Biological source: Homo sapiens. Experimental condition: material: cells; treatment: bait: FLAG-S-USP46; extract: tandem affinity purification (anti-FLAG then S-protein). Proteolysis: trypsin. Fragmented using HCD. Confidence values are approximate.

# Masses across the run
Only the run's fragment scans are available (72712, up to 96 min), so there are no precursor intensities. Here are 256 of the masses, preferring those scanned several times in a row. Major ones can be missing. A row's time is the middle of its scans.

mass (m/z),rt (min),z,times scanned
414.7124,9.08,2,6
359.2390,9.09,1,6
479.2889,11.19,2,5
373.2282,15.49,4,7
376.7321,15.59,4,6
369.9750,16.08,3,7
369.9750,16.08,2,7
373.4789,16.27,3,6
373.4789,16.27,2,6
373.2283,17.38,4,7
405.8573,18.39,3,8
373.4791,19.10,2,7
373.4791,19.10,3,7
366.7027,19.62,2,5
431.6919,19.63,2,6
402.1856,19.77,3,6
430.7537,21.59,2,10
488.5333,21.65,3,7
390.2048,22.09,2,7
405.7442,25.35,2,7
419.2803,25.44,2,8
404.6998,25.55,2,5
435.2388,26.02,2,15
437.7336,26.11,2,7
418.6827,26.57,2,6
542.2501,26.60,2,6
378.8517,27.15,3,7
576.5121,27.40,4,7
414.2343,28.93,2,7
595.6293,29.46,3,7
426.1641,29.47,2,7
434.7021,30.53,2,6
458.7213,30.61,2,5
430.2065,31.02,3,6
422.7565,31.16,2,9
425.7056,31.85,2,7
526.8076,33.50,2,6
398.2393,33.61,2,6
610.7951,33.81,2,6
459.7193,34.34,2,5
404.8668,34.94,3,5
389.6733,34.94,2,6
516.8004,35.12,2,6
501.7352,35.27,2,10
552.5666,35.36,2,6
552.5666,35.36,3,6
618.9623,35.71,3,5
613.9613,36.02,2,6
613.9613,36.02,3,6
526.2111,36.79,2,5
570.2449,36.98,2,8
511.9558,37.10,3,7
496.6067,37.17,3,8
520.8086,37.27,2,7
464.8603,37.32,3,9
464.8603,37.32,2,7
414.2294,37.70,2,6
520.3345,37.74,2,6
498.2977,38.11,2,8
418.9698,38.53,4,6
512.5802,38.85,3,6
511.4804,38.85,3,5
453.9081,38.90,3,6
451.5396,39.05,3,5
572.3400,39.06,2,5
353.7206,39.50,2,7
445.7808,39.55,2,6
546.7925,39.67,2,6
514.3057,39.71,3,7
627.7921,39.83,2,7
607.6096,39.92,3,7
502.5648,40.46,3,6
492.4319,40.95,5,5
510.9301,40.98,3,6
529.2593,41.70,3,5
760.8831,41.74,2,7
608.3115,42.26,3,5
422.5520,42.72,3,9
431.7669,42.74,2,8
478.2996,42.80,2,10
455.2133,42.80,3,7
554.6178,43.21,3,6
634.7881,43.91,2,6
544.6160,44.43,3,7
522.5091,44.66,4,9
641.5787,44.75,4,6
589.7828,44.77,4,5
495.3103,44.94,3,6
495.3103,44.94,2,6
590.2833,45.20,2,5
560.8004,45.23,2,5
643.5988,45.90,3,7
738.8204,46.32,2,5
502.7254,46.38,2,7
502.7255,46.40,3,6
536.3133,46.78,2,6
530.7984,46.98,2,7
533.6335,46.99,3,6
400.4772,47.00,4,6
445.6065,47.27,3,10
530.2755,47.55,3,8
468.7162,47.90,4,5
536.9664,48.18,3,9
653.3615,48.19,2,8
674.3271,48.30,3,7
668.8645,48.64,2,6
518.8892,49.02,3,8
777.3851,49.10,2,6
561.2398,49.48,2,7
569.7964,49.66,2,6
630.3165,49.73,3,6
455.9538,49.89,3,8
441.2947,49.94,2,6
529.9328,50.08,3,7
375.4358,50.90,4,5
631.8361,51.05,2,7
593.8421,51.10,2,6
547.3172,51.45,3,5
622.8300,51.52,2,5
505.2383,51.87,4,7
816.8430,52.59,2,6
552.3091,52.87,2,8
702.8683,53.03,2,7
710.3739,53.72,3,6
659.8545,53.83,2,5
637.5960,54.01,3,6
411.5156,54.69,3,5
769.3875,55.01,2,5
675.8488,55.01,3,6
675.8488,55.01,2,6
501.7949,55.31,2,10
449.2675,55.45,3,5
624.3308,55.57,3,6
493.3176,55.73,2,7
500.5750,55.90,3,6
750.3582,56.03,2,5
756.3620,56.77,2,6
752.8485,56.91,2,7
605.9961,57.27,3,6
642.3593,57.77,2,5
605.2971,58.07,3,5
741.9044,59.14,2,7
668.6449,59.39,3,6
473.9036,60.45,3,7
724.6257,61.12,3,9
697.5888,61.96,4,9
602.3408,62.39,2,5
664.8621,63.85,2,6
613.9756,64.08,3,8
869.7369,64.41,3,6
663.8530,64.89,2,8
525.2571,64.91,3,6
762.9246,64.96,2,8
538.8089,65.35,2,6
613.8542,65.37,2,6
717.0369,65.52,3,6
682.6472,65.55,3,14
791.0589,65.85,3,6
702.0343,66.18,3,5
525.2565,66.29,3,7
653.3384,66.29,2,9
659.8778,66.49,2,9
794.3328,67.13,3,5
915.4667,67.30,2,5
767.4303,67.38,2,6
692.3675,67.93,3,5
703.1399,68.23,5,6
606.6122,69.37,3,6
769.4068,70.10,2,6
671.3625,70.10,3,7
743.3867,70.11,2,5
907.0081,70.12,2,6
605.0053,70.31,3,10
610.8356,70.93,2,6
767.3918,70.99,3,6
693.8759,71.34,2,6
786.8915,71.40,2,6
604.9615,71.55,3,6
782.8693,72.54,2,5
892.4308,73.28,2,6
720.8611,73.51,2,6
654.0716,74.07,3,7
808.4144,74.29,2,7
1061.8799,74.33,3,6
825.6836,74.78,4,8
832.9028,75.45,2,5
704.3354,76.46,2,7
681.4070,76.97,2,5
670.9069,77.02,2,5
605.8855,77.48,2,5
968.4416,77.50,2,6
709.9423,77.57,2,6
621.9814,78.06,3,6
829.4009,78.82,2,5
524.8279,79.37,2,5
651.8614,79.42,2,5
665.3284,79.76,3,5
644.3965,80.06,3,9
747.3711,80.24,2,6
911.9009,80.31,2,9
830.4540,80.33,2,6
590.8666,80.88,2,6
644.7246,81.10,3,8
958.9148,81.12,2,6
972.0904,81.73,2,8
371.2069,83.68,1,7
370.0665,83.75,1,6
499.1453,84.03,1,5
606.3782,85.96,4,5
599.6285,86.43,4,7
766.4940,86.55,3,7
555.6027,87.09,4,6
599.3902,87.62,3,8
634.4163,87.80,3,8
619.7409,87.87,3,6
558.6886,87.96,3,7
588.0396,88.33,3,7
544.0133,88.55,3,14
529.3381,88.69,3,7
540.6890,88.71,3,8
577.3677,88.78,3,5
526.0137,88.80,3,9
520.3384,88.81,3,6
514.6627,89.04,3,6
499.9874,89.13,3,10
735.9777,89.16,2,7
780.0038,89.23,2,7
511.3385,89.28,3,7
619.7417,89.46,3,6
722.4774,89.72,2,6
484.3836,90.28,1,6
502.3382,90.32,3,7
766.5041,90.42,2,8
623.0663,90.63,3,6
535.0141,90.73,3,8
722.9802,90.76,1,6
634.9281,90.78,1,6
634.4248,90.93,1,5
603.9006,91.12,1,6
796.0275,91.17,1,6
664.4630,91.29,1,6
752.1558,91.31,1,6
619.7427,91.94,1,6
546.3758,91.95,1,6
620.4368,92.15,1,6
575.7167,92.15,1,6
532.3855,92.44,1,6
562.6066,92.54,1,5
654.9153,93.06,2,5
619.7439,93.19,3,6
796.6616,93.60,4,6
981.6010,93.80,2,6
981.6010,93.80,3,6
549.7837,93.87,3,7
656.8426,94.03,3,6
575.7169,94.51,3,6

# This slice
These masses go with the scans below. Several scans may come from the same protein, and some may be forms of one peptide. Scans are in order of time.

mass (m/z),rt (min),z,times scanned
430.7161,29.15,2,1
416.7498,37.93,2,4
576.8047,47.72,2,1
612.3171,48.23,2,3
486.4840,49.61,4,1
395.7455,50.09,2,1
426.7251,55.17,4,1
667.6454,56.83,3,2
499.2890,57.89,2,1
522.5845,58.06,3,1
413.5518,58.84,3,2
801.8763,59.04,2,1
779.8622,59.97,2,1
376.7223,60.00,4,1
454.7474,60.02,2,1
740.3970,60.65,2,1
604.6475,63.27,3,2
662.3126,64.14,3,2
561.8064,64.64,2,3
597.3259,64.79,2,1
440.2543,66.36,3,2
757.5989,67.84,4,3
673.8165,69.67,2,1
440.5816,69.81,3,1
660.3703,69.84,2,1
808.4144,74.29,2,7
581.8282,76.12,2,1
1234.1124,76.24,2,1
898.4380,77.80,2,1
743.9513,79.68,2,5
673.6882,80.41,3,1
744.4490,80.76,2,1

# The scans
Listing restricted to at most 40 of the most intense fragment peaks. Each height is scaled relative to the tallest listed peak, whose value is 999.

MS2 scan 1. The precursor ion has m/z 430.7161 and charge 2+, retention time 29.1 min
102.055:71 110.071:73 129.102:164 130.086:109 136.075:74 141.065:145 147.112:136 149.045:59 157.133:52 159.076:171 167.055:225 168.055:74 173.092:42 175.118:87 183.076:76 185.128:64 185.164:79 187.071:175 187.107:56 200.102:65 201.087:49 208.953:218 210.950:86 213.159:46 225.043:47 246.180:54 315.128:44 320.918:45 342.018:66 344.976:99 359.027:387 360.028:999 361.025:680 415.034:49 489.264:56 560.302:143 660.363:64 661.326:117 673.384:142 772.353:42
Top hit: AQADWAAK, probability 30%
Peak labels: [(147.112, "y1+"), (661.326, "y6+"), (200.102, "b2+"), (129.102, "y1-H2O+"), (130.086, "y1-NH3+"), (772.353, "y7-NH3+"), (183.076, "b2-NH3+")]

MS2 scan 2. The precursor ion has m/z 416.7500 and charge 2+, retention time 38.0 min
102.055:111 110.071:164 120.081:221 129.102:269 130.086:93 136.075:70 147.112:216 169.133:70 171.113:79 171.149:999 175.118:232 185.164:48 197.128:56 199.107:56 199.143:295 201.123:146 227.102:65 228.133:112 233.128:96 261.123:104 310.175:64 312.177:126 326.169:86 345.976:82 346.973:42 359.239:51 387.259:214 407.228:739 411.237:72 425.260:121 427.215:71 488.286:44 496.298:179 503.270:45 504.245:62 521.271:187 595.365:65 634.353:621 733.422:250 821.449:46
Top hit: VVINPYK, probability 99%
Peak labels: [(147.112, "y1+"), (310.175, "y2+"), (407.228, "y3+"), (521.271, "y4+"), (634.353, "y5+"), (733.422, "y6+"), (199.143, "b2+"), (129.102, "y1-H2O+"), (130.086, "y1-NH3+"), (504.245, "y4-NH3+"), (171.149, "a2+"), (228.133, "int IN"), (233.128, "int PY-CO"), (261.123, "int PY"), (136.075, "Y immonium")]

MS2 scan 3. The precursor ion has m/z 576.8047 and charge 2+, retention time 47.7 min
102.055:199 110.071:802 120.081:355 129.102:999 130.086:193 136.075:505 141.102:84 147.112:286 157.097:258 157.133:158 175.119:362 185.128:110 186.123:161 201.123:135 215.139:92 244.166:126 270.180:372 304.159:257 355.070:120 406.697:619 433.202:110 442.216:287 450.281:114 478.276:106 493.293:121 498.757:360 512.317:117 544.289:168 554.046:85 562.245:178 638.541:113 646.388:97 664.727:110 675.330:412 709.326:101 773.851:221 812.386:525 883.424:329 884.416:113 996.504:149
Top hit: GVLAHLEEER, probability 99%
Peak labels: [(175.119, "y1+"), (304.159, "y2+"), (433.202, "y3+"), (562.245, "y4+"), (675.330, "y5+"), (812.386, "y6+"), (406.697, "y6++"), (883.424, "y7+"), (442.216, "y7++"), (996.504, "y8+"), (498.757, "y8++"), (157.097, "b2+"), (270.180, "b3+"), (478.276, "b5+"), (129.102, "a2+"), (450.281, "a5+"), (157.133, "int LA-CO"), (185.128, "int LA"), (102.055, "E immonium"), (110.071, "H immonium")]

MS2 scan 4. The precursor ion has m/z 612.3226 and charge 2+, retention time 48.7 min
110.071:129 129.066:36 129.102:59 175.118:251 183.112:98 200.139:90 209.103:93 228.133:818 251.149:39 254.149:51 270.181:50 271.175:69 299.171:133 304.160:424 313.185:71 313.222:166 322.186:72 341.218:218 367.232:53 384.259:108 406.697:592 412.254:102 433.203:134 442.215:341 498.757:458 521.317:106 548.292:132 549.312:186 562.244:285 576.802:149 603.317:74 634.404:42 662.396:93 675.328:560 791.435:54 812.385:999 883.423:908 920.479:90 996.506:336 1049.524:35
Compared with scan 3, the neutral mass is about 71.04 Da heavier. The peaks in common include scan 3's y4+, y5+, y6+, y6++, y7+, y7++, y8+ and y8++. Shifted by that mass: scan 3's b2+ to 228.133 (b3+ here), b3+ to 341.218 (b4+ here), b5+ to 549.312 (b6+ here).
Top hit: AGVLAHLEEER, probability 99%
Peak labels: [(175.118, "y1+"), (304.160, "y2+"), (433.203, "y3+"), (562.244, "y4+"), (675.328, "y5+"), (812.385, "y6+"), (406.697, "y6++"), (883.423, "y7+"), (442.215, "y7++"), (996.506, "y8+"), (498.757, "y8++"), (548.292, "y9++"), (576.802, "y10++"), (129.066, "b2+"), (228.133, "b3+"), (341.218, "b4+"), (412.254, "b5+"), (549.312, "b6+"), (662.396, "b7+"), (791.435, "b8+"), (920.479, "b9+"), (1049.524, "b10+"), (200.139, "a3+"), (313.222, "a4+"), (384.259, "a5+"), (521.317, "a6+"), (634.404, "a7+"), (603.317, "precursor-H2O++"), (209.103, "int AH"), (251.149, "int HL"), (270.181, "int GVL"), (322.186, "int LAH"), (110.071, "H immonium")]

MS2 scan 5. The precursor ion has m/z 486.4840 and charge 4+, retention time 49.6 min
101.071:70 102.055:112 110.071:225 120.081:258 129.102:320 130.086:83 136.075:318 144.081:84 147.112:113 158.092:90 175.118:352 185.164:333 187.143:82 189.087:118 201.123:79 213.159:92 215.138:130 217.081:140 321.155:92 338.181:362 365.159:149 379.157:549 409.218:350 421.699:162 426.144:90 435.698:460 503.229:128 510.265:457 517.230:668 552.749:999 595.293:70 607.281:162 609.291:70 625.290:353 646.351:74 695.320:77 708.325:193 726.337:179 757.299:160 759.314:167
Top hit: [+27.9949]-HEMPPHIYAITDTAYR, probability 90%
Peak labels: [(175.118, "y1+"), (338.181, "y2+"), (409.218, "y3+"), (510.265, "y4+"), (625.290, "y5+"), (726.337, "y6+"), (426.144, "b3+"), (757.299, "b6+"), (379.157, "b6++"), (435.698, "b7++"), (517.230, "b8++"), (552.749, "b9++"), (609.291, "b10++"), (158.092, "y1-NH3+"), (321.155, "y2-NH3+"), (607.281, "y5-H2O+"), (708.325, "y6-H2O+"), (187.143, "int IT-CO"), (189.087, "int TD-CO"), (215.138, "int IT"), (217.081, "int TD"), (102.055, "E immonium"), (110.071, "H immonium"), (136.075, "Y immonium")]

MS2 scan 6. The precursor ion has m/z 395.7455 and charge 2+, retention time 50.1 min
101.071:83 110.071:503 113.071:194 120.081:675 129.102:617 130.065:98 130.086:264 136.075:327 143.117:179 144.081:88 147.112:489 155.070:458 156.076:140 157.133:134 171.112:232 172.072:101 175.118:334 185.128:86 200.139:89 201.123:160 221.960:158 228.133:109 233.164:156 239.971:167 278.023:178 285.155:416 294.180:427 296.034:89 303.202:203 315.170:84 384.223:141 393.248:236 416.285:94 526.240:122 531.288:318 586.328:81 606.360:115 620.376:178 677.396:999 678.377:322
Top hit: LGNIVFK, probability 99%
Peak labels: [(147.112, "y1+"), (294.180, "y2+"), (393.248, "y3+"), (620.376, "y5+"), (677.396, "y6+"), (171.112, "b2+"), (285.155, "b3+"), (129.102, "y1-H2O+"), (130.086, "y1-NH3+"), (143.117, "a2+"), (172.072, "int GN"), (200.139, "int NI-CO"), (228.133, "int NI"), (384.223, "int GNIV"), (120.081, "F immonium")]

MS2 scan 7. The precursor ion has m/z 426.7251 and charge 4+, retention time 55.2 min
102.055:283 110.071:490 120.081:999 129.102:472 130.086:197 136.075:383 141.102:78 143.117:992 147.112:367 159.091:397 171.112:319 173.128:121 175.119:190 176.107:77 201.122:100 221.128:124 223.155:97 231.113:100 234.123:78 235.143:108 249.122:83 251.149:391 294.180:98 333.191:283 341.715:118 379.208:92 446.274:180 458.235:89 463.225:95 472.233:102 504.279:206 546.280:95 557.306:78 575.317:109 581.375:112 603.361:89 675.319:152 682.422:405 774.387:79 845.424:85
Top hit: LHQSSDKFVSELWK, probability 99%
Peak labels: [(147.112, "y1+"), (333.191, "y2+"), (446.274, "y3+"), (575.317, "y4+"), (251.149, "b2+"), (379.208, "b3+"), (472.233, "b8++"), (129.102, "y1-H2O+"), (130.086, "y1-NH3+"), (557.306, "y4-H2O+"), (463.225, "b8-H2O++"), (223.155, "a2+"), (102.055, "E immonium"), (110.071, "H immonium"), (120.081, "F immonium"), (159.091, "W immonium")]

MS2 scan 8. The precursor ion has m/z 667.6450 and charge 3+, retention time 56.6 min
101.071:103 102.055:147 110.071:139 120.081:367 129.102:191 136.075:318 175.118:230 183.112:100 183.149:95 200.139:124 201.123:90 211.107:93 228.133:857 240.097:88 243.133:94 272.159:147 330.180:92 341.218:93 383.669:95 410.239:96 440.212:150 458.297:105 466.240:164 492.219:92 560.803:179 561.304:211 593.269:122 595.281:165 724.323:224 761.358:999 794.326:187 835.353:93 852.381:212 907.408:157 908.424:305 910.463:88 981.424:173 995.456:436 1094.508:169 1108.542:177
Top hit: FNHTM[+15.9949]FILEQEEYQR, probability 99%
Peak labels: [(175.118, "y1+"), (466.240, "y3+"), (595.281, "y4+"), (724.323, "y5+"), (852.381, "y6+"), (981.424, "y7+"), (1094.508, "y8+"), (794.326, "b6+"), (907.408, "b7+"), (835.353, "y6-NH3+"), (101.071, "Q immonium"), (102.055, "E immonium"), (110.071, "H immonium"), (120.081, "F immonium"), (136.075, "Y immonium")]

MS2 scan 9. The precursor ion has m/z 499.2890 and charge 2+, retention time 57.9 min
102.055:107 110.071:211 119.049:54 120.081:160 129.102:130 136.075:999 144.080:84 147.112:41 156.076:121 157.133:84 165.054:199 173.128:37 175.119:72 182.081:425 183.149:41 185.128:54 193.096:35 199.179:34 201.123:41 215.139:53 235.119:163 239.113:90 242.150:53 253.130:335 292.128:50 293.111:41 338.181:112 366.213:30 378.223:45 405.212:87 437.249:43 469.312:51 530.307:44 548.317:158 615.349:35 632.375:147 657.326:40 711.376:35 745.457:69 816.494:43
Top hit: KVIQYLAY, probability 99%
Peak labels: [(182.081, "y1+"), (657.326, "y5+"), (469.312, "b4+"), (632.375, "b5+"), (745.457, "b6+"), (816.494, "b7+"), (615.349, "b5-NH3+"), (405.212, "int IQY"), (136.075, "Y immonium")]

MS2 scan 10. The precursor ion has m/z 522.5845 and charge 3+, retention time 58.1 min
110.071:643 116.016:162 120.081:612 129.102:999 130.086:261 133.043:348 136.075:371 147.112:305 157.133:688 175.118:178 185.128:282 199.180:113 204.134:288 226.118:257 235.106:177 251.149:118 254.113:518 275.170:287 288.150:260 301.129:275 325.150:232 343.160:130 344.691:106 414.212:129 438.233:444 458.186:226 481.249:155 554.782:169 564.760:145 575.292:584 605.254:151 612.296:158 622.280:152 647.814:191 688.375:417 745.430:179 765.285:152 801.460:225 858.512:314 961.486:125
Top hit: [+27.9949]-DKADFC[+57.0215]IIHYAGK, probability 90%
Peak labels: [(147.112, "y1+"), (204.134, "y2+"), (275.170, "y3+"), (438.233, "y4+"), (575.292, "y5+"), (288.150, "y5++"), (688.375, "y6+"), (344.691, "y6++"), (801.460, "y7+"), (961.486, "y8+"), (481.249, "y8++"), (554.782, "y9++"), (612.296, "y10++"), (647.814, "y11++"), (343.160, "b3+"), (458.186, "b4+"), (605.254, "b5+"), (765.285, "b6+"), (564.760, "b9++"), (129.102, "y1-H2O+"), (130.086, "y1-NH3+"), (254.113, "b2-H2O+"), (325.150, "b3-H2O+"), (235.106, "int YA"), (251.149, "int IH"), (301.129, "int HY"), (414.212, "int IHY"), (110.071, "H immonium"), (120.081, "F immonium"), (133.043, "C(cam) immonium"), (136.075, "Y immonium")]

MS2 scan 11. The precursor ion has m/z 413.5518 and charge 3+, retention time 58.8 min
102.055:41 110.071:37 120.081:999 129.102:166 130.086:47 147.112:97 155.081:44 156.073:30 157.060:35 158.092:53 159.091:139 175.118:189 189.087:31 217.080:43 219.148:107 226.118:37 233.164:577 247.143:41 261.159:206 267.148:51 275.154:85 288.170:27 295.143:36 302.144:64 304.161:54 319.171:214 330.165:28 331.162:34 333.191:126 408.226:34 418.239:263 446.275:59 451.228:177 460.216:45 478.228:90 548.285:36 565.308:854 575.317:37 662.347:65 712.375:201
Compared with scan 7, this peptide measures about 465.24 Da lighter. Recurring here: scan 7's y1+, y2+, y3+ and y4+.
Top hit: SDKFVSELWK, probability 99%
Peak labels: [(147.112, "y1+"), (333.191, "y2+"), (446.275, "y3+"), (575.317, "y4+"), (662.347, "y5+"), (331.162, "b3+"), (478.228, "b4+"), (129.102, "y1-H2O+"), (130.086, "y1-NH3+"), (460.216, "b4-H2O+"), (330.165, "int SEL"), (102.055, "E immonium"), (120.081, "F immonium"), (159.091, "W immonium")]

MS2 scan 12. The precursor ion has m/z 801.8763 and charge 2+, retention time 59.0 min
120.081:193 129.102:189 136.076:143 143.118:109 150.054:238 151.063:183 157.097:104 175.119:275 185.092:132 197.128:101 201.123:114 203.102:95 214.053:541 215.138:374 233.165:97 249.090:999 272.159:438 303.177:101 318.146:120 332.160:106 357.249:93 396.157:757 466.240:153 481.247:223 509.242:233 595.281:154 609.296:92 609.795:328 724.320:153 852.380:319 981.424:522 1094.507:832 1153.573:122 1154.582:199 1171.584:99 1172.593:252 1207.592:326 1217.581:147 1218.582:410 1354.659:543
Compared with scan 8, the neutral mass is about 398.18 Da lighter. Recurring here: that scan's y1+, y3+, y4+, y5+, y6+, y7+ and y8+. Moved by the same mass: scan 8's b6+ to 396.157 (b3+ here), b7+ to 509.242 (b4+ here).
Top hit: TM[+15.9949]FILEQEEYQR, probability 99%
Peak labels: [(175.119, "y1+"), (303.177, "y2+"), (466.240, "y3+"), (595.281, "y4+"), (724.320, "y5+"), (852.380, "y6+"), (981.424, "y7+"), (1094.507, "y8+"), (1207.592, "y9+"), (1354.659, "y10+"), (249.090, "b2+"), (396.157, "b3+"), (509.242, "b4+"), (185.092, "b2-CH4SO+"), (332.160, "b3-CH4SO+"), (481.247, "a4+"), (120.081, "F immonium"), (136.076, "Y immonium")]

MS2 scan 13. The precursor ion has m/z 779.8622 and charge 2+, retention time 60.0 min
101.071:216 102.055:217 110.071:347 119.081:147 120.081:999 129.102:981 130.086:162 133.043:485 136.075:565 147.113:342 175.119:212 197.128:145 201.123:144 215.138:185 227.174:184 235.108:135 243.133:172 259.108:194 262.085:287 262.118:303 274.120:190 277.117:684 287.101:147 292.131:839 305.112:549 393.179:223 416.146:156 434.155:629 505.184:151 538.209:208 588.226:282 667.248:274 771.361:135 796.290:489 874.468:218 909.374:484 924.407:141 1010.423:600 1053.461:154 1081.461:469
Top hit: FSKVEDM[+15.9949]AELTC[+57.0215]L, probability 80%
Peak labels: [(292.131, "y2+"), (393.179, "y3+"), (235.108, "b2+"), (924.407, "b8+"), (1053.461, "b9+"), (274.120, "y2-H2O+"), (102.055, "E immonium"), (120.081, "F immonium"), (133.043, "C(cam) immonium")]

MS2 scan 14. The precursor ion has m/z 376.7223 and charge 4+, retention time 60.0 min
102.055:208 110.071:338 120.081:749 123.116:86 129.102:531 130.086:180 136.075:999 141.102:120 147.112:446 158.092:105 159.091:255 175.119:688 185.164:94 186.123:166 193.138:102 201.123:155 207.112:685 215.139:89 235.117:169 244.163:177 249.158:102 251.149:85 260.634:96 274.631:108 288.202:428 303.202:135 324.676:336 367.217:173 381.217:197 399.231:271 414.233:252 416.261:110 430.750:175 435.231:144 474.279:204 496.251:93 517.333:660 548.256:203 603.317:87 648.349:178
Top hit: GKLDPHLVLDQLR, probability 99%
Peak labels: [(175.119, "y1+"), (288.202, "y2+"), (416.261, "y3+"), (186.123, "b2+"), (414.233, "b4+"), (648.349, "b6+"), (324.676, "b6++"), (381.217, "b7++"), (430.750, "b8++"), (158.092, "y1-NH3+"), (399.231, "y3-NH3+"), (141.102, "b3-H2O++"), (110.071, "H immonium")]

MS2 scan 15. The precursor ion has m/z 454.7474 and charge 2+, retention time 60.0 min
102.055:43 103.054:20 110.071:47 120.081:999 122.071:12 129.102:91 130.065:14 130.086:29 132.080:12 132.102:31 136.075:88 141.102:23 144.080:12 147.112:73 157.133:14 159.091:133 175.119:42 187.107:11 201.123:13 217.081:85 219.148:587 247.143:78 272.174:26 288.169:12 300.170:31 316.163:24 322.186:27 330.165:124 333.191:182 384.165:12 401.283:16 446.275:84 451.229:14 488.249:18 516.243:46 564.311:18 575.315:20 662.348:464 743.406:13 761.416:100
Compared with scan 11, the neutral mass is about 330.15 Da lighter. The peaks in common include scan 11's y1+, y2+, y3+, y4+ and y5+.
Top hit: FVSELWK, probability 99%
Peak labels: [(147.112, "y1+"), (333.191, "y2+"), (446.275, "y3+"), (575.315, "y4+"), (662.348, "y5+"), (761.416, "y6+"), (247.143, "b2+"), (129.102, "y1-H2O+"), (130.086, "y1-NH3+"), (743.406, "y6-H2O+"), (316.163, "b3-H2O+"), (219.148, "a2+"), (187.107, "int VS"), (217.081, "int SE"), (272.174, "int LW-CO"), (300.170, "int LW"), (330.165, "int SEL"), (516.243, "int SELW"), (102.055, "E immonium"), (120.081, "F immonium"), (159.091, "W immonium")]

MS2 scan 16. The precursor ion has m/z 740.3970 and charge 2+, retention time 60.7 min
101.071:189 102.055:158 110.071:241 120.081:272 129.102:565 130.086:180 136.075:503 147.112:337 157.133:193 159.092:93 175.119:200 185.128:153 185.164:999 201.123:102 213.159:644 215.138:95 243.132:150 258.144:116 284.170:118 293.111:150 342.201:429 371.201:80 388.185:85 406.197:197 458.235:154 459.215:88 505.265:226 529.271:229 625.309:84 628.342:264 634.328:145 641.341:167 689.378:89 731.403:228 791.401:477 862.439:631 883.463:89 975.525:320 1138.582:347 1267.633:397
Top hit: VIQ[+0.9840]YLAYVASSHK, probability 99%
Peak labels: [(147.112, "y1+"), (284.170, "y2+"), (371.201, "y3+"), (458.235, "y4+"), (529.271, "y5+"), (628.342, "y6+"), (791.401, "y7+"), (862.439, "y8+"), (975.525, "y9+"), (1138.582, "y10+"), (1267.633, "y11+"), (213.159, "b2+"), (342.201, "b3+"), (505.265, "b4+"), (689.378, "b6+"), (129.102, "y1-H2O+"), (130.086, "y1-NH3+"), (625.309, "y11-H2O++"), (185.164, "a2+"), (157.133, "int LA-CO"), (185.128, "int LA"), (215.138, "int IQ[+0.9840]-CO"), (243.132, "int IQ[+0.9840]"), (258.144, "int VAS"), (293.111, "int Q[+0.9840]Y"), (406.197, "int IQ[+0.9840]Y"), (110.071, "H immonium"), (136.075, "Y immonium")]

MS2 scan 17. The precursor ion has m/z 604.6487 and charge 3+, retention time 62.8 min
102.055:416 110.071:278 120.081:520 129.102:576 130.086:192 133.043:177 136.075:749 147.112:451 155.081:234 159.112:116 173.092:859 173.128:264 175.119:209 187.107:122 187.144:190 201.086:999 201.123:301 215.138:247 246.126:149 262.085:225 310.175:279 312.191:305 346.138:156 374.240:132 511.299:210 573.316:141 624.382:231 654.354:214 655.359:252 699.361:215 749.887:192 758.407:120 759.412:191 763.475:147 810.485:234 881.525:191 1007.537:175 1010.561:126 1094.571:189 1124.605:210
Top hit: AELTC[+57.0215]LNEASVLHNLK, probability 99%
Peak labels: [(147.112, "y1+"), (374.240, "y3+"), (511.299, "y4+"), (624.382, "y5+"), (810.485, "y7+"), (881.525, "y8+"), (1010.561, "y9+"), (1124.605, "y10+"), (699.361, "y12++"), (749.887, "y13++"), (201.086, "b2+"), (129.102, "y1-H2O+"), (130.086, "y1-NH3+"), (173.092, "a2+"), (159.112, "int SV-CO"), (187.107, "int SV"), (187.144, "int LT-CO"), (215.138, "int LT"), (262.085, "int TC[+57.0215]"), (102.055, "E immonium"), (110.071, "H immonium"), (133.043, "C(cam) immonium")]

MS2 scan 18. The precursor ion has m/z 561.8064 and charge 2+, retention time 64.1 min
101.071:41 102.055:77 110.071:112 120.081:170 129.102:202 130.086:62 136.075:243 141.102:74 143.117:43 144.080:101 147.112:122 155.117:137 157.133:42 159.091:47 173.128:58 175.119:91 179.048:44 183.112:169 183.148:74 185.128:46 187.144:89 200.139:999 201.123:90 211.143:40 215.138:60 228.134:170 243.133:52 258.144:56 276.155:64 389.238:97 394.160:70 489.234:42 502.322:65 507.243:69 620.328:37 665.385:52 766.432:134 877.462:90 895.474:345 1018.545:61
Top hit: NIETYLLEK, probability 99%
Peak labels: [(147.112, "y1+"), (276.155, "y2+"), (389.238, "y3+"), (502.322, "y4+"), (665.385, "y5+"), (766.432, "y6+"), (895.474, "y7+"), (228.134, "b2+"), (129.102, "y1-H2O+"), (130.086, "y1-NH3+"), (258.144, "y2-H2O+"), (877.462, "y7-H2O+"), (200.139, "a2+"), (215.138, "int IE-CO"), (243.133, "int IE"), (394.160, "int ETY"), (507.243, "int IETY"), (102.055, "E immonium"), (136.075, "Y immonium")]

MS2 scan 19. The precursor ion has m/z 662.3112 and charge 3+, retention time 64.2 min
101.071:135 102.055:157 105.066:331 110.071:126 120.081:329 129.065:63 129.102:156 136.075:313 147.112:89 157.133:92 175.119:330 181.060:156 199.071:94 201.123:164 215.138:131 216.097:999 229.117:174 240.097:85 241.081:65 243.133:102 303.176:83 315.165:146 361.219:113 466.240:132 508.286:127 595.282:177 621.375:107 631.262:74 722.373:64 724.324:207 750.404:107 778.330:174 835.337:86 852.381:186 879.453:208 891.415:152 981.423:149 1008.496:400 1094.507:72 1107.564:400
Compared with scan 8, this peptide measures about 16.00 Da lighter. The peaks in common include scan 8's y1+, y3+, y4+, y5+, y6+, y7+ and y8+. Moved by the same mass: that scan's b6+ to 778.330, b7+ to 891.415.
Top hit: FNHTMFILEQEEYQR, probability 99%
Peak labels: [(175.119, "y1+"), (303.176, "y2+"), (466.240, "y3+"), (595.282, "y4+"), (724.324, "y5+"), (852.381, "y6+"), (981.423, "y7+"), (1094.507, "y8+"), (631.262, "b5+"), (778.330, "b6+"), (891.415, "b7+"), (101.071, "Q immonium"), (102.055, "E immonium"), (110.071, "H immonium"), (120.081, "F immonium"), (136.075, "Y immonium")]

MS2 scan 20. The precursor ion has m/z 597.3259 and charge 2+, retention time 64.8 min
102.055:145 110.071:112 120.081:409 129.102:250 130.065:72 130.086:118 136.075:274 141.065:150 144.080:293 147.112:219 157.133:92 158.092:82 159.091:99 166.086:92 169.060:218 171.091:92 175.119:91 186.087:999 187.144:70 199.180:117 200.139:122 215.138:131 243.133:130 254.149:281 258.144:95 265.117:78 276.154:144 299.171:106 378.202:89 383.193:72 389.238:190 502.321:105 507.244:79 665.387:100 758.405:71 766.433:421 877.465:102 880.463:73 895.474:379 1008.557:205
Compared with scan 18, the neutral mass is about 71.04 Da heavier. Shared peaks include scan 18's y1+, y2+, y3+, y4+, y5+, y6+ and y7+. Shifted by that mass: scan 18's b2+ to 299.171 (b3+ here).
Top hit: ANIETYLLEK, probability 99%
Peak labels: [(147.112, "y1+"), (276.154, "y2+"), (389.238, "y3+"), (502.321, "y4+"), (665.387, "y5+"), (766.433, "y6+"), (895.474, "y7+"), (1008.557, "y8+"), (186.087, "b2+"), (299.171, "b3+"), (129.102, "y1-H2O+"), (130.086, "y1-NH3+"), (258.144, "y2-H2O+"), (877.465, "y7-H2O+"), (169.060, "b2-NH3+"), (158.092, "a2+"), (215.138, "int IE-CO"), (243.133, "int IE"), (265.117, "int TY"), (378.202, "int TYL"), (507.244, "int IETY"), (102.055, "E immonium"), (136.075, "Y immonium")]

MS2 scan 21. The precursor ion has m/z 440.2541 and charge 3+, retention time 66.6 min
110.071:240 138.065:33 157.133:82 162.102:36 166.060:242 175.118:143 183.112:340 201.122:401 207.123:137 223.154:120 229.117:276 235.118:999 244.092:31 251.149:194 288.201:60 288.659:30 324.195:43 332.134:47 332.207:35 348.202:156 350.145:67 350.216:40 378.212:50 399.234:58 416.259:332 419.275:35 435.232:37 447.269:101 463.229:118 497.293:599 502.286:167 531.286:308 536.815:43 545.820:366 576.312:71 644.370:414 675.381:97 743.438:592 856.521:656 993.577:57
Relative to scan 14, the neutral mass is about 185.12 Da lighter. The peaks in common include scan 14's y1+, y2+ and y3+. Shifted by that mass, divided by the ion's charge: that scan's b4+ to 229.117 (b2+ here), b6+ to 463.229 (b4+ here), b7++ to 288.659 (b5++ here).
Top hit: LDPHLVLDQLR, probability 99%
Peak labels: [(175.118, "y1+"), (288.201, "y2+"), (416.259, "y3+"), (531.286, "y4+"), (644.370, "y5+"), (743.438, "y6+"), (856.521, "y7+"), (993.577, "y8+"), (497.293, "y8++"), (545.820, "y9++"), (229.117, "b2+"), (463.229, "b4+"), (576.312, "b5+"), (288.659, "b5++"), (675.381, "b6+"), (399.234, "y3-NH3+"), (536.815, "y9-H2O++"), (201.122, "a2+"), (435.232, "a4+"), (207.123, "int PH-CO"), (223.154, "int HL-CO"), (235.118, "int PH"), (244.092, "int DQ"), (251.149, "int HL"), (348.202, "int PHL"), (350.145, "int DPH"), (350.216, "int HLV"), (447.269, "int PHLV"), (110.071, "H immonium")]

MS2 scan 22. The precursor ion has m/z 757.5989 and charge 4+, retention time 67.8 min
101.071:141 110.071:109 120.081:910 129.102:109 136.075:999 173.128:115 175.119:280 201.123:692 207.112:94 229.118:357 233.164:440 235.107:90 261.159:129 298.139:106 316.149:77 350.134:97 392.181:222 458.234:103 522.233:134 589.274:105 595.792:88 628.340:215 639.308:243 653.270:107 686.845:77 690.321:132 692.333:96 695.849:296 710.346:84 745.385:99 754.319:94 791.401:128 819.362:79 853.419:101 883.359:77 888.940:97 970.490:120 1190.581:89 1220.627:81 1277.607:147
Top hit: FLSN[+0.9840]GHVTIPGQQDKDMFQETMEAM[+15.9949]R, probability 75%
Peak labels: [(175.119, "y1+"), (522.233, "y4+"), (653.270, "y5+"), (754.319, "y6+"), (883.359, "y7+"), (261.159, "b2+"), (970.490, "b9+"), (458.234, "y4-CH4SO+"), (589.274, "y5-CH4SO+"), (690.321, "y6-CH4SO+"), (819.362, "y7-CH4SO+"), (233.164, "a2+"), (298.139, "int LSN[+0.9840]-H2O"), (316.149, "int LSN[+0.9840]"), (101.071, "Q immonium"), (110.071, "H immonium"), (120.081, "F immonium")]

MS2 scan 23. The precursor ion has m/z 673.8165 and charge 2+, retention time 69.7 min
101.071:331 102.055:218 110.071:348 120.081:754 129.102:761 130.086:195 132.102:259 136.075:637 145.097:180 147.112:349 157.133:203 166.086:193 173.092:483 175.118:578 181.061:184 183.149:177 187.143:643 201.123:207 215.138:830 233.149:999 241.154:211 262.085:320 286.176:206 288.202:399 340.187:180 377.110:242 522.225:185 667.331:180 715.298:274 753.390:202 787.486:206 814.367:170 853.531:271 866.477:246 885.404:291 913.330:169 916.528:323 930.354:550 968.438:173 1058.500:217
Top hit: NM[+15.9949]DPLNDNIATL, probability 90%
Peak labels: [(132.102, "y1+"), (233.149, "y2+"), (262.085, "b2+"), (377.110, "b3+"), (930.354, "b8+"), (215.138, "y2-H2O+"), (286.176, "y3-H2O+"), (913.330, "b8-NH3+")]

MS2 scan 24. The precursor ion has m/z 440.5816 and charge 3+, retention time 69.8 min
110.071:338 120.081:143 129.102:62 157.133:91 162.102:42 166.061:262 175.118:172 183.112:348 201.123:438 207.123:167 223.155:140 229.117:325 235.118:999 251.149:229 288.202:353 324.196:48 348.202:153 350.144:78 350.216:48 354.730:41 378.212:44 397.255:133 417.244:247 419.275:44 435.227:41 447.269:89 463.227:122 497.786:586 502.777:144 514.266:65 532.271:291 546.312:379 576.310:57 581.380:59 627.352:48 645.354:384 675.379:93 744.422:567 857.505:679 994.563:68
Relative to scan 21, the neutral mass is about 0.98 Da heavier. Shared peaks include that scan's b2+, b4+, b5+, b6+, y1+ and y2+. Moved by the same mass: that scan's y3+ to 417.244, y4+ to 532.271, y5+ to 645.354, y6+ to 744.422, y7+ to 857.505.
Top hit: LDPHLVLDQ[+0.9840]LR, probability 99%
Peak labels: [(175.118, "y1+"), (288.202, "y2+"), (417.244, "y3+"), (532.271, "y4+"), (645.354, "y5+"), (744.422, "y6+"), (857.505, "y7+"), (994.563, "y8+"), (497.786, "y8++"), (546.312, "y9++"), (229.117, "b2+"), (463.227, "b4+"), (576.310, "b5+"), (675.379, "b6+"), (201.123, "a2+"), (207.123, "int PH-CO"), (223.155, "int HL-CO"), (235.118, "int PH"), (251.149, "int HL"), (348.202, "int PHL"), (350.144, "int DPH"), (350.216, "int HLV"), (447.269, "int PHLV"), (110.071, "H immonium")]

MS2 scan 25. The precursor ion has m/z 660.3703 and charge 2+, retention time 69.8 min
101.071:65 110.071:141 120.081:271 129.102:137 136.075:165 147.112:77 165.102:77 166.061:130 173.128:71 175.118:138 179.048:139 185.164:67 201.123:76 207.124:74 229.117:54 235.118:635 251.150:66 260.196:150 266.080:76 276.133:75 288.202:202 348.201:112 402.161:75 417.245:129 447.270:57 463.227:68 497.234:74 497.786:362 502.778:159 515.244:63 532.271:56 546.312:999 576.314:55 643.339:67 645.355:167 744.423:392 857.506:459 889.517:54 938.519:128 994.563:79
The same neutral mass as scan 24, at another charge and at about the same time. Recurring here: scan 24's y3+, y4+, y5+, y6+, y7+, y8+, y8++ and y9++.
Top hit: LDPHLVLDQ[+0.9840]LR, probability 99%
Peak labels: [(175.118, "y1+"), (288.202, "y2+"), (417.245, "y3+"), (532.271, "y4+"), (645.355, "y5+"), (744.423, "y6+"), (857.506, "y7+"), (994.563, "y8+"), (497.786, "y8++"), (546.312, "y9++"), (229.117, "b2+"), (463.227, "b4+"), (576.314, "b5+"), (515.244, "y4-NH3+"), (201.123, "a2+"), (207.124, "int PH-CO"), (235.118, "int PH"), (251.150, "int HL"), (348.201, "int PHL"), (447.270, "int PHLV"), (110.071, "H immonium")]

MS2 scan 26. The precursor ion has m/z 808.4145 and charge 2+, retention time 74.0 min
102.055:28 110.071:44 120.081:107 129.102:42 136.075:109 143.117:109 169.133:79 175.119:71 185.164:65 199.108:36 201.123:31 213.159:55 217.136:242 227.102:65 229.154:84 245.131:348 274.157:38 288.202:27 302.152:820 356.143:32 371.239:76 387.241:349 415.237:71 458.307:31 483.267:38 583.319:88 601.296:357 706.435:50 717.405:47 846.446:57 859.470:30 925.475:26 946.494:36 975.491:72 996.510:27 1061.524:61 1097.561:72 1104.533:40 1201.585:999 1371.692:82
Top hit: IMGIPEEEQMGLLR, probability 99%
Peak labels: [(175.119, "y1+"), (288.202, "y2+"), (458.307, "y4+"), (717.405, "y6+"), (846.446, "y7+"), (975.491, "y8+"), (1104.533, "y9+"), (1201.585, "y10+"), (601.296, "y10++"), (1371.692, "y12+"), (245.131, "b2+"), (302.152, "b3+"), (415.237, "b4+"), (217.136, "a2+"), (274.157, "a3+"), (387.241, "a4+"), (199.108, "int PE-CO"), (227.102, "int PE"), (356.143, "int PEE"), (102.055, "E immonium")]

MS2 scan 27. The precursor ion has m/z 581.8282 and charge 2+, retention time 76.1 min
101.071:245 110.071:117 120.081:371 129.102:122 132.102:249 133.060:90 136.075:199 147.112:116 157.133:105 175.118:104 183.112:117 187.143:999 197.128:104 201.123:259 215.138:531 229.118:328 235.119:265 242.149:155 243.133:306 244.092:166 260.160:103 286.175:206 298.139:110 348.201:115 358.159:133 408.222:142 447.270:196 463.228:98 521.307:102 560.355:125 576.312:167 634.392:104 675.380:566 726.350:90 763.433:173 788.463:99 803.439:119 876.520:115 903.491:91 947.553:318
Against scan 21, this peptide measures about 156.10 Da lighter. The peaks in common include scan 21's b2+, b4+, b5+ and b6+. Moved by the same mass: scan 21's y2+ to 132.102 (y1+ here), y3+ to 260.160 (y2+ here).
Top hit: LDPHLVLDQL, probability 99%
Peak labels: [(132.102, "y1+"), (260.160, "y2+"), (229.118, "b2+"), (463.228, "b4+"), (576.312, "b5+"), (675.380, "b6+"), (788.463, "b7+"), (903.491, "b8+"), (242.149, "y2-H2O+"), (243.133, "y2-NH3+"), (358.159, "y3-NH3+"), (201.123, "a2+"), (348.201, "int PHL"), (447.270, "int PHLV"), (560.355, "int PHLVL"), (101.071, "Q immonium"), (110.071, "H immonium")]

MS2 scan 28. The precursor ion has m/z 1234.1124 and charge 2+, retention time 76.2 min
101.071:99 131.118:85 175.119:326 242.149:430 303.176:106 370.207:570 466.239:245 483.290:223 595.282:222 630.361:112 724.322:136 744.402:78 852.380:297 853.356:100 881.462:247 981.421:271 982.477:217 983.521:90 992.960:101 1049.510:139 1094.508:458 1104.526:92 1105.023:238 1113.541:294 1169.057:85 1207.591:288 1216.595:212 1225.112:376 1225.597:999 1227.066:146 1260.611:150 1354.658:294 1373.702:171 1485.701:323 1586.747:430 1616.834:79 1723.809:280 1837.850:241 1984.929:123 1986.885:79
Relative to scan 19, the neutral mass is about 482.30 Da heavier. Recurring here: scan 19's y1+, y2+, y3+, y4+, y5+, y6+, y7+ and y8+. Moved by the same mass: scan 19's b5+ to 1113.541 (b9+ here), b6+ to 1260.611 (b10+ here), b7+ to 1373.702 (b11+ here).
Top hit: LQQLFNHTMFILEQEEYQR, probability 99%
Peak labels: [(175.119, "y1+"), (303.176, "y2+"), (466.239, "y3+"), (595.282, "y4+"), (724.322, "y5+"), (852.380, "y6+"), (981.421, "y7+"), (1094.508, "y8+"), (1207.591, "y9+"), (1354.658, "y10+"), (1485.701, "y11+"), (1586.747, "y12+"), (1723.809, "y13+"), (1837.850, "y14+"), (1984.929, "y15+"), (992.960, "y15++"), (1049.510, "y16++"), (242.149, "b2+"), (370.207, "b3+"), (483.290, "b4+"), (630.361, "b5+"), (744.402, "b6+"), (881.462, "b7+"), (1113.541, "b9+"), (1260.611, "b10+"), (1373.702, "b11+"), (1104.526, "y17-H2O++"), (1105.023, "y17-NH3++"), (1169.057, "y18-NH3++"), (1225.597, "precursor-NH3++"), (101.071, "Q immonium")]

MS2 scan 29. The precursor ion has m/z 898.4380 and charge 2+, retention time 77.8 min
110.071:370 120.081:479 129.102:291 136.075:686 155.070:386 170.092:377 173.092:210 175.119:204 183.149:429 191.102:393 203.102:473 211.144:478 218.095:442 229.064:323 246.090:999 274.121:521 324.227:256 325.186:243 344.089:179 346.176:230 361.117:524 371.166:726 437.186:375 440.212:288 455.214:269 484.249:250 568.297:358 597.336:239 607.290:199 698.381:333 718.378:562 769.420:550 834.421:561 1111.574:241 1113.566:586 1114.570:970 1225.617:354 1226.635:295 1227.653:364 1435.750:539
Top hit: NMDPLNDNIATLLHQS, probability 99%
Peak labels: [(371.166, "y3+"), (484.249, "y4+"), (597.336, "y5+"), (698.381, "y6+"), (769.420, "y7+"), (1111.574, "y10+"), (1225.617, "y11+"), (1435.750, "y13+"), (718.378, "y13++"), (246.090, "b2+"), (361.117, "b3+"), (229.064, "b2-NH3+"), (344.089, "b3-NH3+"), (218.095, "a2+"), (173.092, "int AT"), (183.149, "int PL-CO"), (211.144, "int PL"), (325.186, "int PLN"), (440.212, "int DPLN"), (110.071, "H immonium")]

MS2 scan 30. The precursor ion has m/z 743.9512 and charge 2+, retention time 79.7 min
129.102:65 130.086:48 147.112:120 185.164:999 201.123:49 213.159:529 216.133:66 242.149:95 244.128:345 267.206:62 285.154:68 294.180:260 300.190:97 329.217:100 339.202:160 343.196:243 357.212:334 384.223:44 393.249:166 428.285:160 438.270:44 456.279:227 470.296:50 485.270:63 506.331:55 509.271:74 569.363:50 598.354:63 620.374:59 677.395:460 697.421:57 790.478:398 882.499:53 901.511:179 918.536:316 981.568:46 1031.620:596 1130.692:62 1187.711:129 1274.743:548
Compared with scan 6, the neutral mass is about 696.41 Da heavier. Shared peaks include scan 6's y1+, y2+, y3+, y5+ and y6+. Moved by the same mass: scan 6's b3+ to 981.568 (b10+ here).
Top hit: VISGVLQLGNIVFK, probability 99%
Peak labels: [(147.112, "y1+"), (294.180, "y2+"), (393.249, "y3+"), (506.331, "y4+"), (620.374, "y5+"), (677.395, "y6+"), (790.478, "y7+"), (918.536, "y8+"), (1031.620, "y9+"), (1130.692, "y10+"), (1187.711, "y11+"), (1274.743, "y12+"), (213.159, "b2+"), (300.190, "b3+"), (357.212, "b4+"), (456.279, "b5+"), (569.363, "b6+"), (697.421, "b7+"), (981.568, "b10+"), (129.102, "y1-H2O+"), (130.086, "y1-NH3+"), (901.511, "y8-NH3+"), (339.202, "b4-H2O+"), (438.270, "b5-H2O+"), (185.164, "a2+"), (329.217, "a4+"), (428.285, "a5+"), (201.123, "int IS"), (242.149, "int LQ"), (244.128, "int SGV"), (285.154, "int LGN"), (384.223, "int GNIV")]

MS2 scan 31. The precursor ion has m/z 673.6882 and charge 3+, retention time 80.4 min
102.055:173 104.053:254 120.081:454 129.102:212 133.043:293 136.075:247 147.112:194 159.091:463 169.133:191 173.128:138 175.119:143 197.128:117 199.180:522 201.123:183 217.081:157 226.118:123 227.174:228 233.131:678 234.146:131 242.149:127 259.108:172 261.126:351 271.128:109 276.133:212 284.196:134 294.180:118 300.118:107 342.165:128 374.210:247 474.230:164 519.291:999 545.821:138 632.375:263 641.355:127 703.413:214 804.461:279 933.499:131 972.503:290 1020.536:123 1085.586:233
Top hit: IIGLDQ[+0.9840]VAGMSETALPGAFK, probability 90%; alternatively IIGLDQVAGMSETALPGAFK picked at isotope +1, probability 5%
A deamidated peptide is hard to tell from a heavier isotope of the unmodified one.
Peak labels (first sequence): [(147.112, "y1+"), (294.180, "y2+"), (519.291, "y5+"), (632.375, "y6+"), (703.413, "y7+"), (804.461, "y8+"), (933.499, "y9+"), (1020.536, "y10+"), (227.174, "b2+"), (284.196, "b3+"), (641.355, "b6+"), (129.102, "y1-H2O+"), (199.180, "a2+"), (217.081, "int SE"), (226.118, "int PGA"), (276.133, "int GAF"), (102.055, "E immonium"), (104.053, "M immonium"), (120.081, "F immonium")]

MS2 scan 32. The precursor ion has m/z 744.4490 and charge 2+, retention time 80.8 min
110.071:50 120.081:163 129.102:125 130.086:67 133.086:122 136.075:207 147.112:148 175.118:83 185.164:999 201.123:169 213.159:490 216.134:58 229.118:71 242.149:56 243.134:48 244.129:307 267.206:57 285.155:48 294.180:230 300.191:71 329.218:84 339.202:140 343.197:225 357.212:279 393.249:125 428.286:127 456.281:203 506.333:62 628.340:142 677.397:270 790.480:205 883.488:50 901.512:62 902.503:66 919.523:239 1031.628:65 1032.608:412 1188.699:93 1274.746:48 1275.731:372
Against scan 30, the neutral mass is about 1.00 Da heavier. Recurring here: scan 30's b4+, b5+, y1+, y2+, y3+, y4+, y6+ and y7+. Shifted by that mass: scan 30's y8+ to 919.523, y9+ to 1032.608, y11+ to 1188.699, y12+ to 1275.731.
Top hit: VISGVLQ[+0.9840]LGNIVFK, probability 98%
Peak labels: [(147.112, "y1+"), (294.180, "y2+"), (393.249, "y3+"), (506.333, "y4+"), (677.397, "y6+"), (790.480, "y7+"), (919.523, "y8+"), (1032.608, "y9+"), (1188.699, "y11+"), (1275.731, "y12+"), (213.159, "b2+"), (300.191, "b3+"), (357.212, "b4+"), (456.281, "b5+"), (129.102, "y1-H2O+"), (130.086, "y1-NH3+"), (902.503, "y8-NH3+"), (339.202, "b4-H2O+"), (185.164, "a2+"), (329.218, "a4+"), (428.286, "a5+"), (201.123, "int IS"), (243.134, "int LQ[+0.9840]"), (244.129, "int SGV"), (285.155, "int LGN"), (120.081, "F immonium")]

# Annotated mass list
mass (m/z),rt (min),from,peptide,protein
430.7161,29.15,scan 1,AQADWAAK (only a guess),"MYH9 (or a close relative), if the peptide is right"
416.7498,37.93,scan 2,VVINPYK,MYH9 (or a close relative)
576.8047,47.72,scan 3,GVLAHLEEER,MYH9 (or a close relative)
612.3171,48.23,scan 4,AGVLAHLEEER,MYH9 (or a close relative)
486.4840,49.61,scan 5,[+27.9949]-HEMPPHIYAITDTAYR,MYH9
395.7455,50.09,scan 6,LGNIVFK,MYH9 (or a close relative)
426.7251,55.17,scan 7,LHQSSDKFVSELWK,MYH9
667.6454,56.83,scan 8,FNHTM[+15.9949]FILEQEEYQR,MYH9 (or a close relative)
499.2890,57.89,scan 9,KVIQYLAY,MYH9
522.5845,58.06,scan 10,[+27.9949]-DKADFC[+57.0215]IIHYAGK,MYH9 (or a close relative)
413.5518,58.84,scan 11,SDKFVSELWK,MYH9
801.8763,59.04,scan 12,TM[+15.9949]FILEQEEYQR,MYH9 (or a close relative)
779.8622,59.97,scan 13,FSKVEDM[+15.9949]AELTC[+57.0215]L (uncertain),"MYH9 (or a close relative), if the peptide is right"
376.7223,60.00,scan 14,GKLDPHLVLDQLR,MYH9 (or a close relative)
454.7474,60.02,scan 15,FVSELWK,MYH9
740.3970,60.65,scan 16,VIQ[+0.9840]YLAYVASSHK,MYH9
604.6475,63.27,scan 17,AELTC[+57.0215]LNEASVLHNLK,MYH9 (or a close relative)
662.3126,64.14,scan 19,FNHTMFILEQEEYQR,MYH9 (or a close relative)
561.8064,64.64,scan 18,NIETYLLEK,MYH9 (or a close relative)
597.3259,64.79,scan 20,ANIETYLLEK,MYH9 (or a close relative)
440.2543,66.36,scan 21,LDPHLVLDQLR,MYH9 (or a close relative)
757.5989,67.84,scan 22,FLSN[+0.9840]GHVTIPGQQDKDMFQETMEAM[+15.9949]R (uncertain),"MYH9, if the peptide is right"
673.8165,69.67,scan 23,NM[+15.9949]DPLNDNIATL,MYH9
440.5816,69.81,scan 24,LDPHLVLDQ[+0.9840]LR,MYH9 (or a close relative)
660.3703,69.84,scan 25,LDPHLVLDQ[+0.9840]LR,MYH9 (or a close relative)
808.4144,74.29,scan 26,IMGIPEEEQMGLLR,MYH9
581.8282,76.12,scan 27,LDPHLVLDQL,MYH9 (or a close relative)
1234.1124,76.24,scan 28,LQQLFNHTMFILEQEEYQR,MYH9 (or a close relative)
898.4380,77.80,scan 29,NMDPLNDNIATLLHQS,MYH9
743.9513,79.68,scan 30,VISGVLQLGNIVFK,MYH9
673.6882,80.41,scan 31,IIGLDQ[+0.9840]VAGMSETALPGAFK,MYH9
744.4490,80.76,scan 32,VISGVLQ[+0.9840]LGNIVFK,MYH9

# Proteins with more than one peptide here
- Scans 2, 3, 4, 5, 6, 7, 8, 9, 10, 11, 12, 14, 15, 16, 17, 18, 19, 20, 21, 23, 24, 25, 26, 27, 28, 29, 30, 31 and 32: 25 peptides of Myosin-9 (MYH9, P35579). These scans cover residues 87-102, 119-125, 144-159, 186-199, 252-261, 328-355, 476-494, 564-576, 588-613, 618-637, 681-693 and 765-775 of its 1960 residues. 14 of the peptides could also come from a close relative. Scans 1, 13 and 22 may belong here too.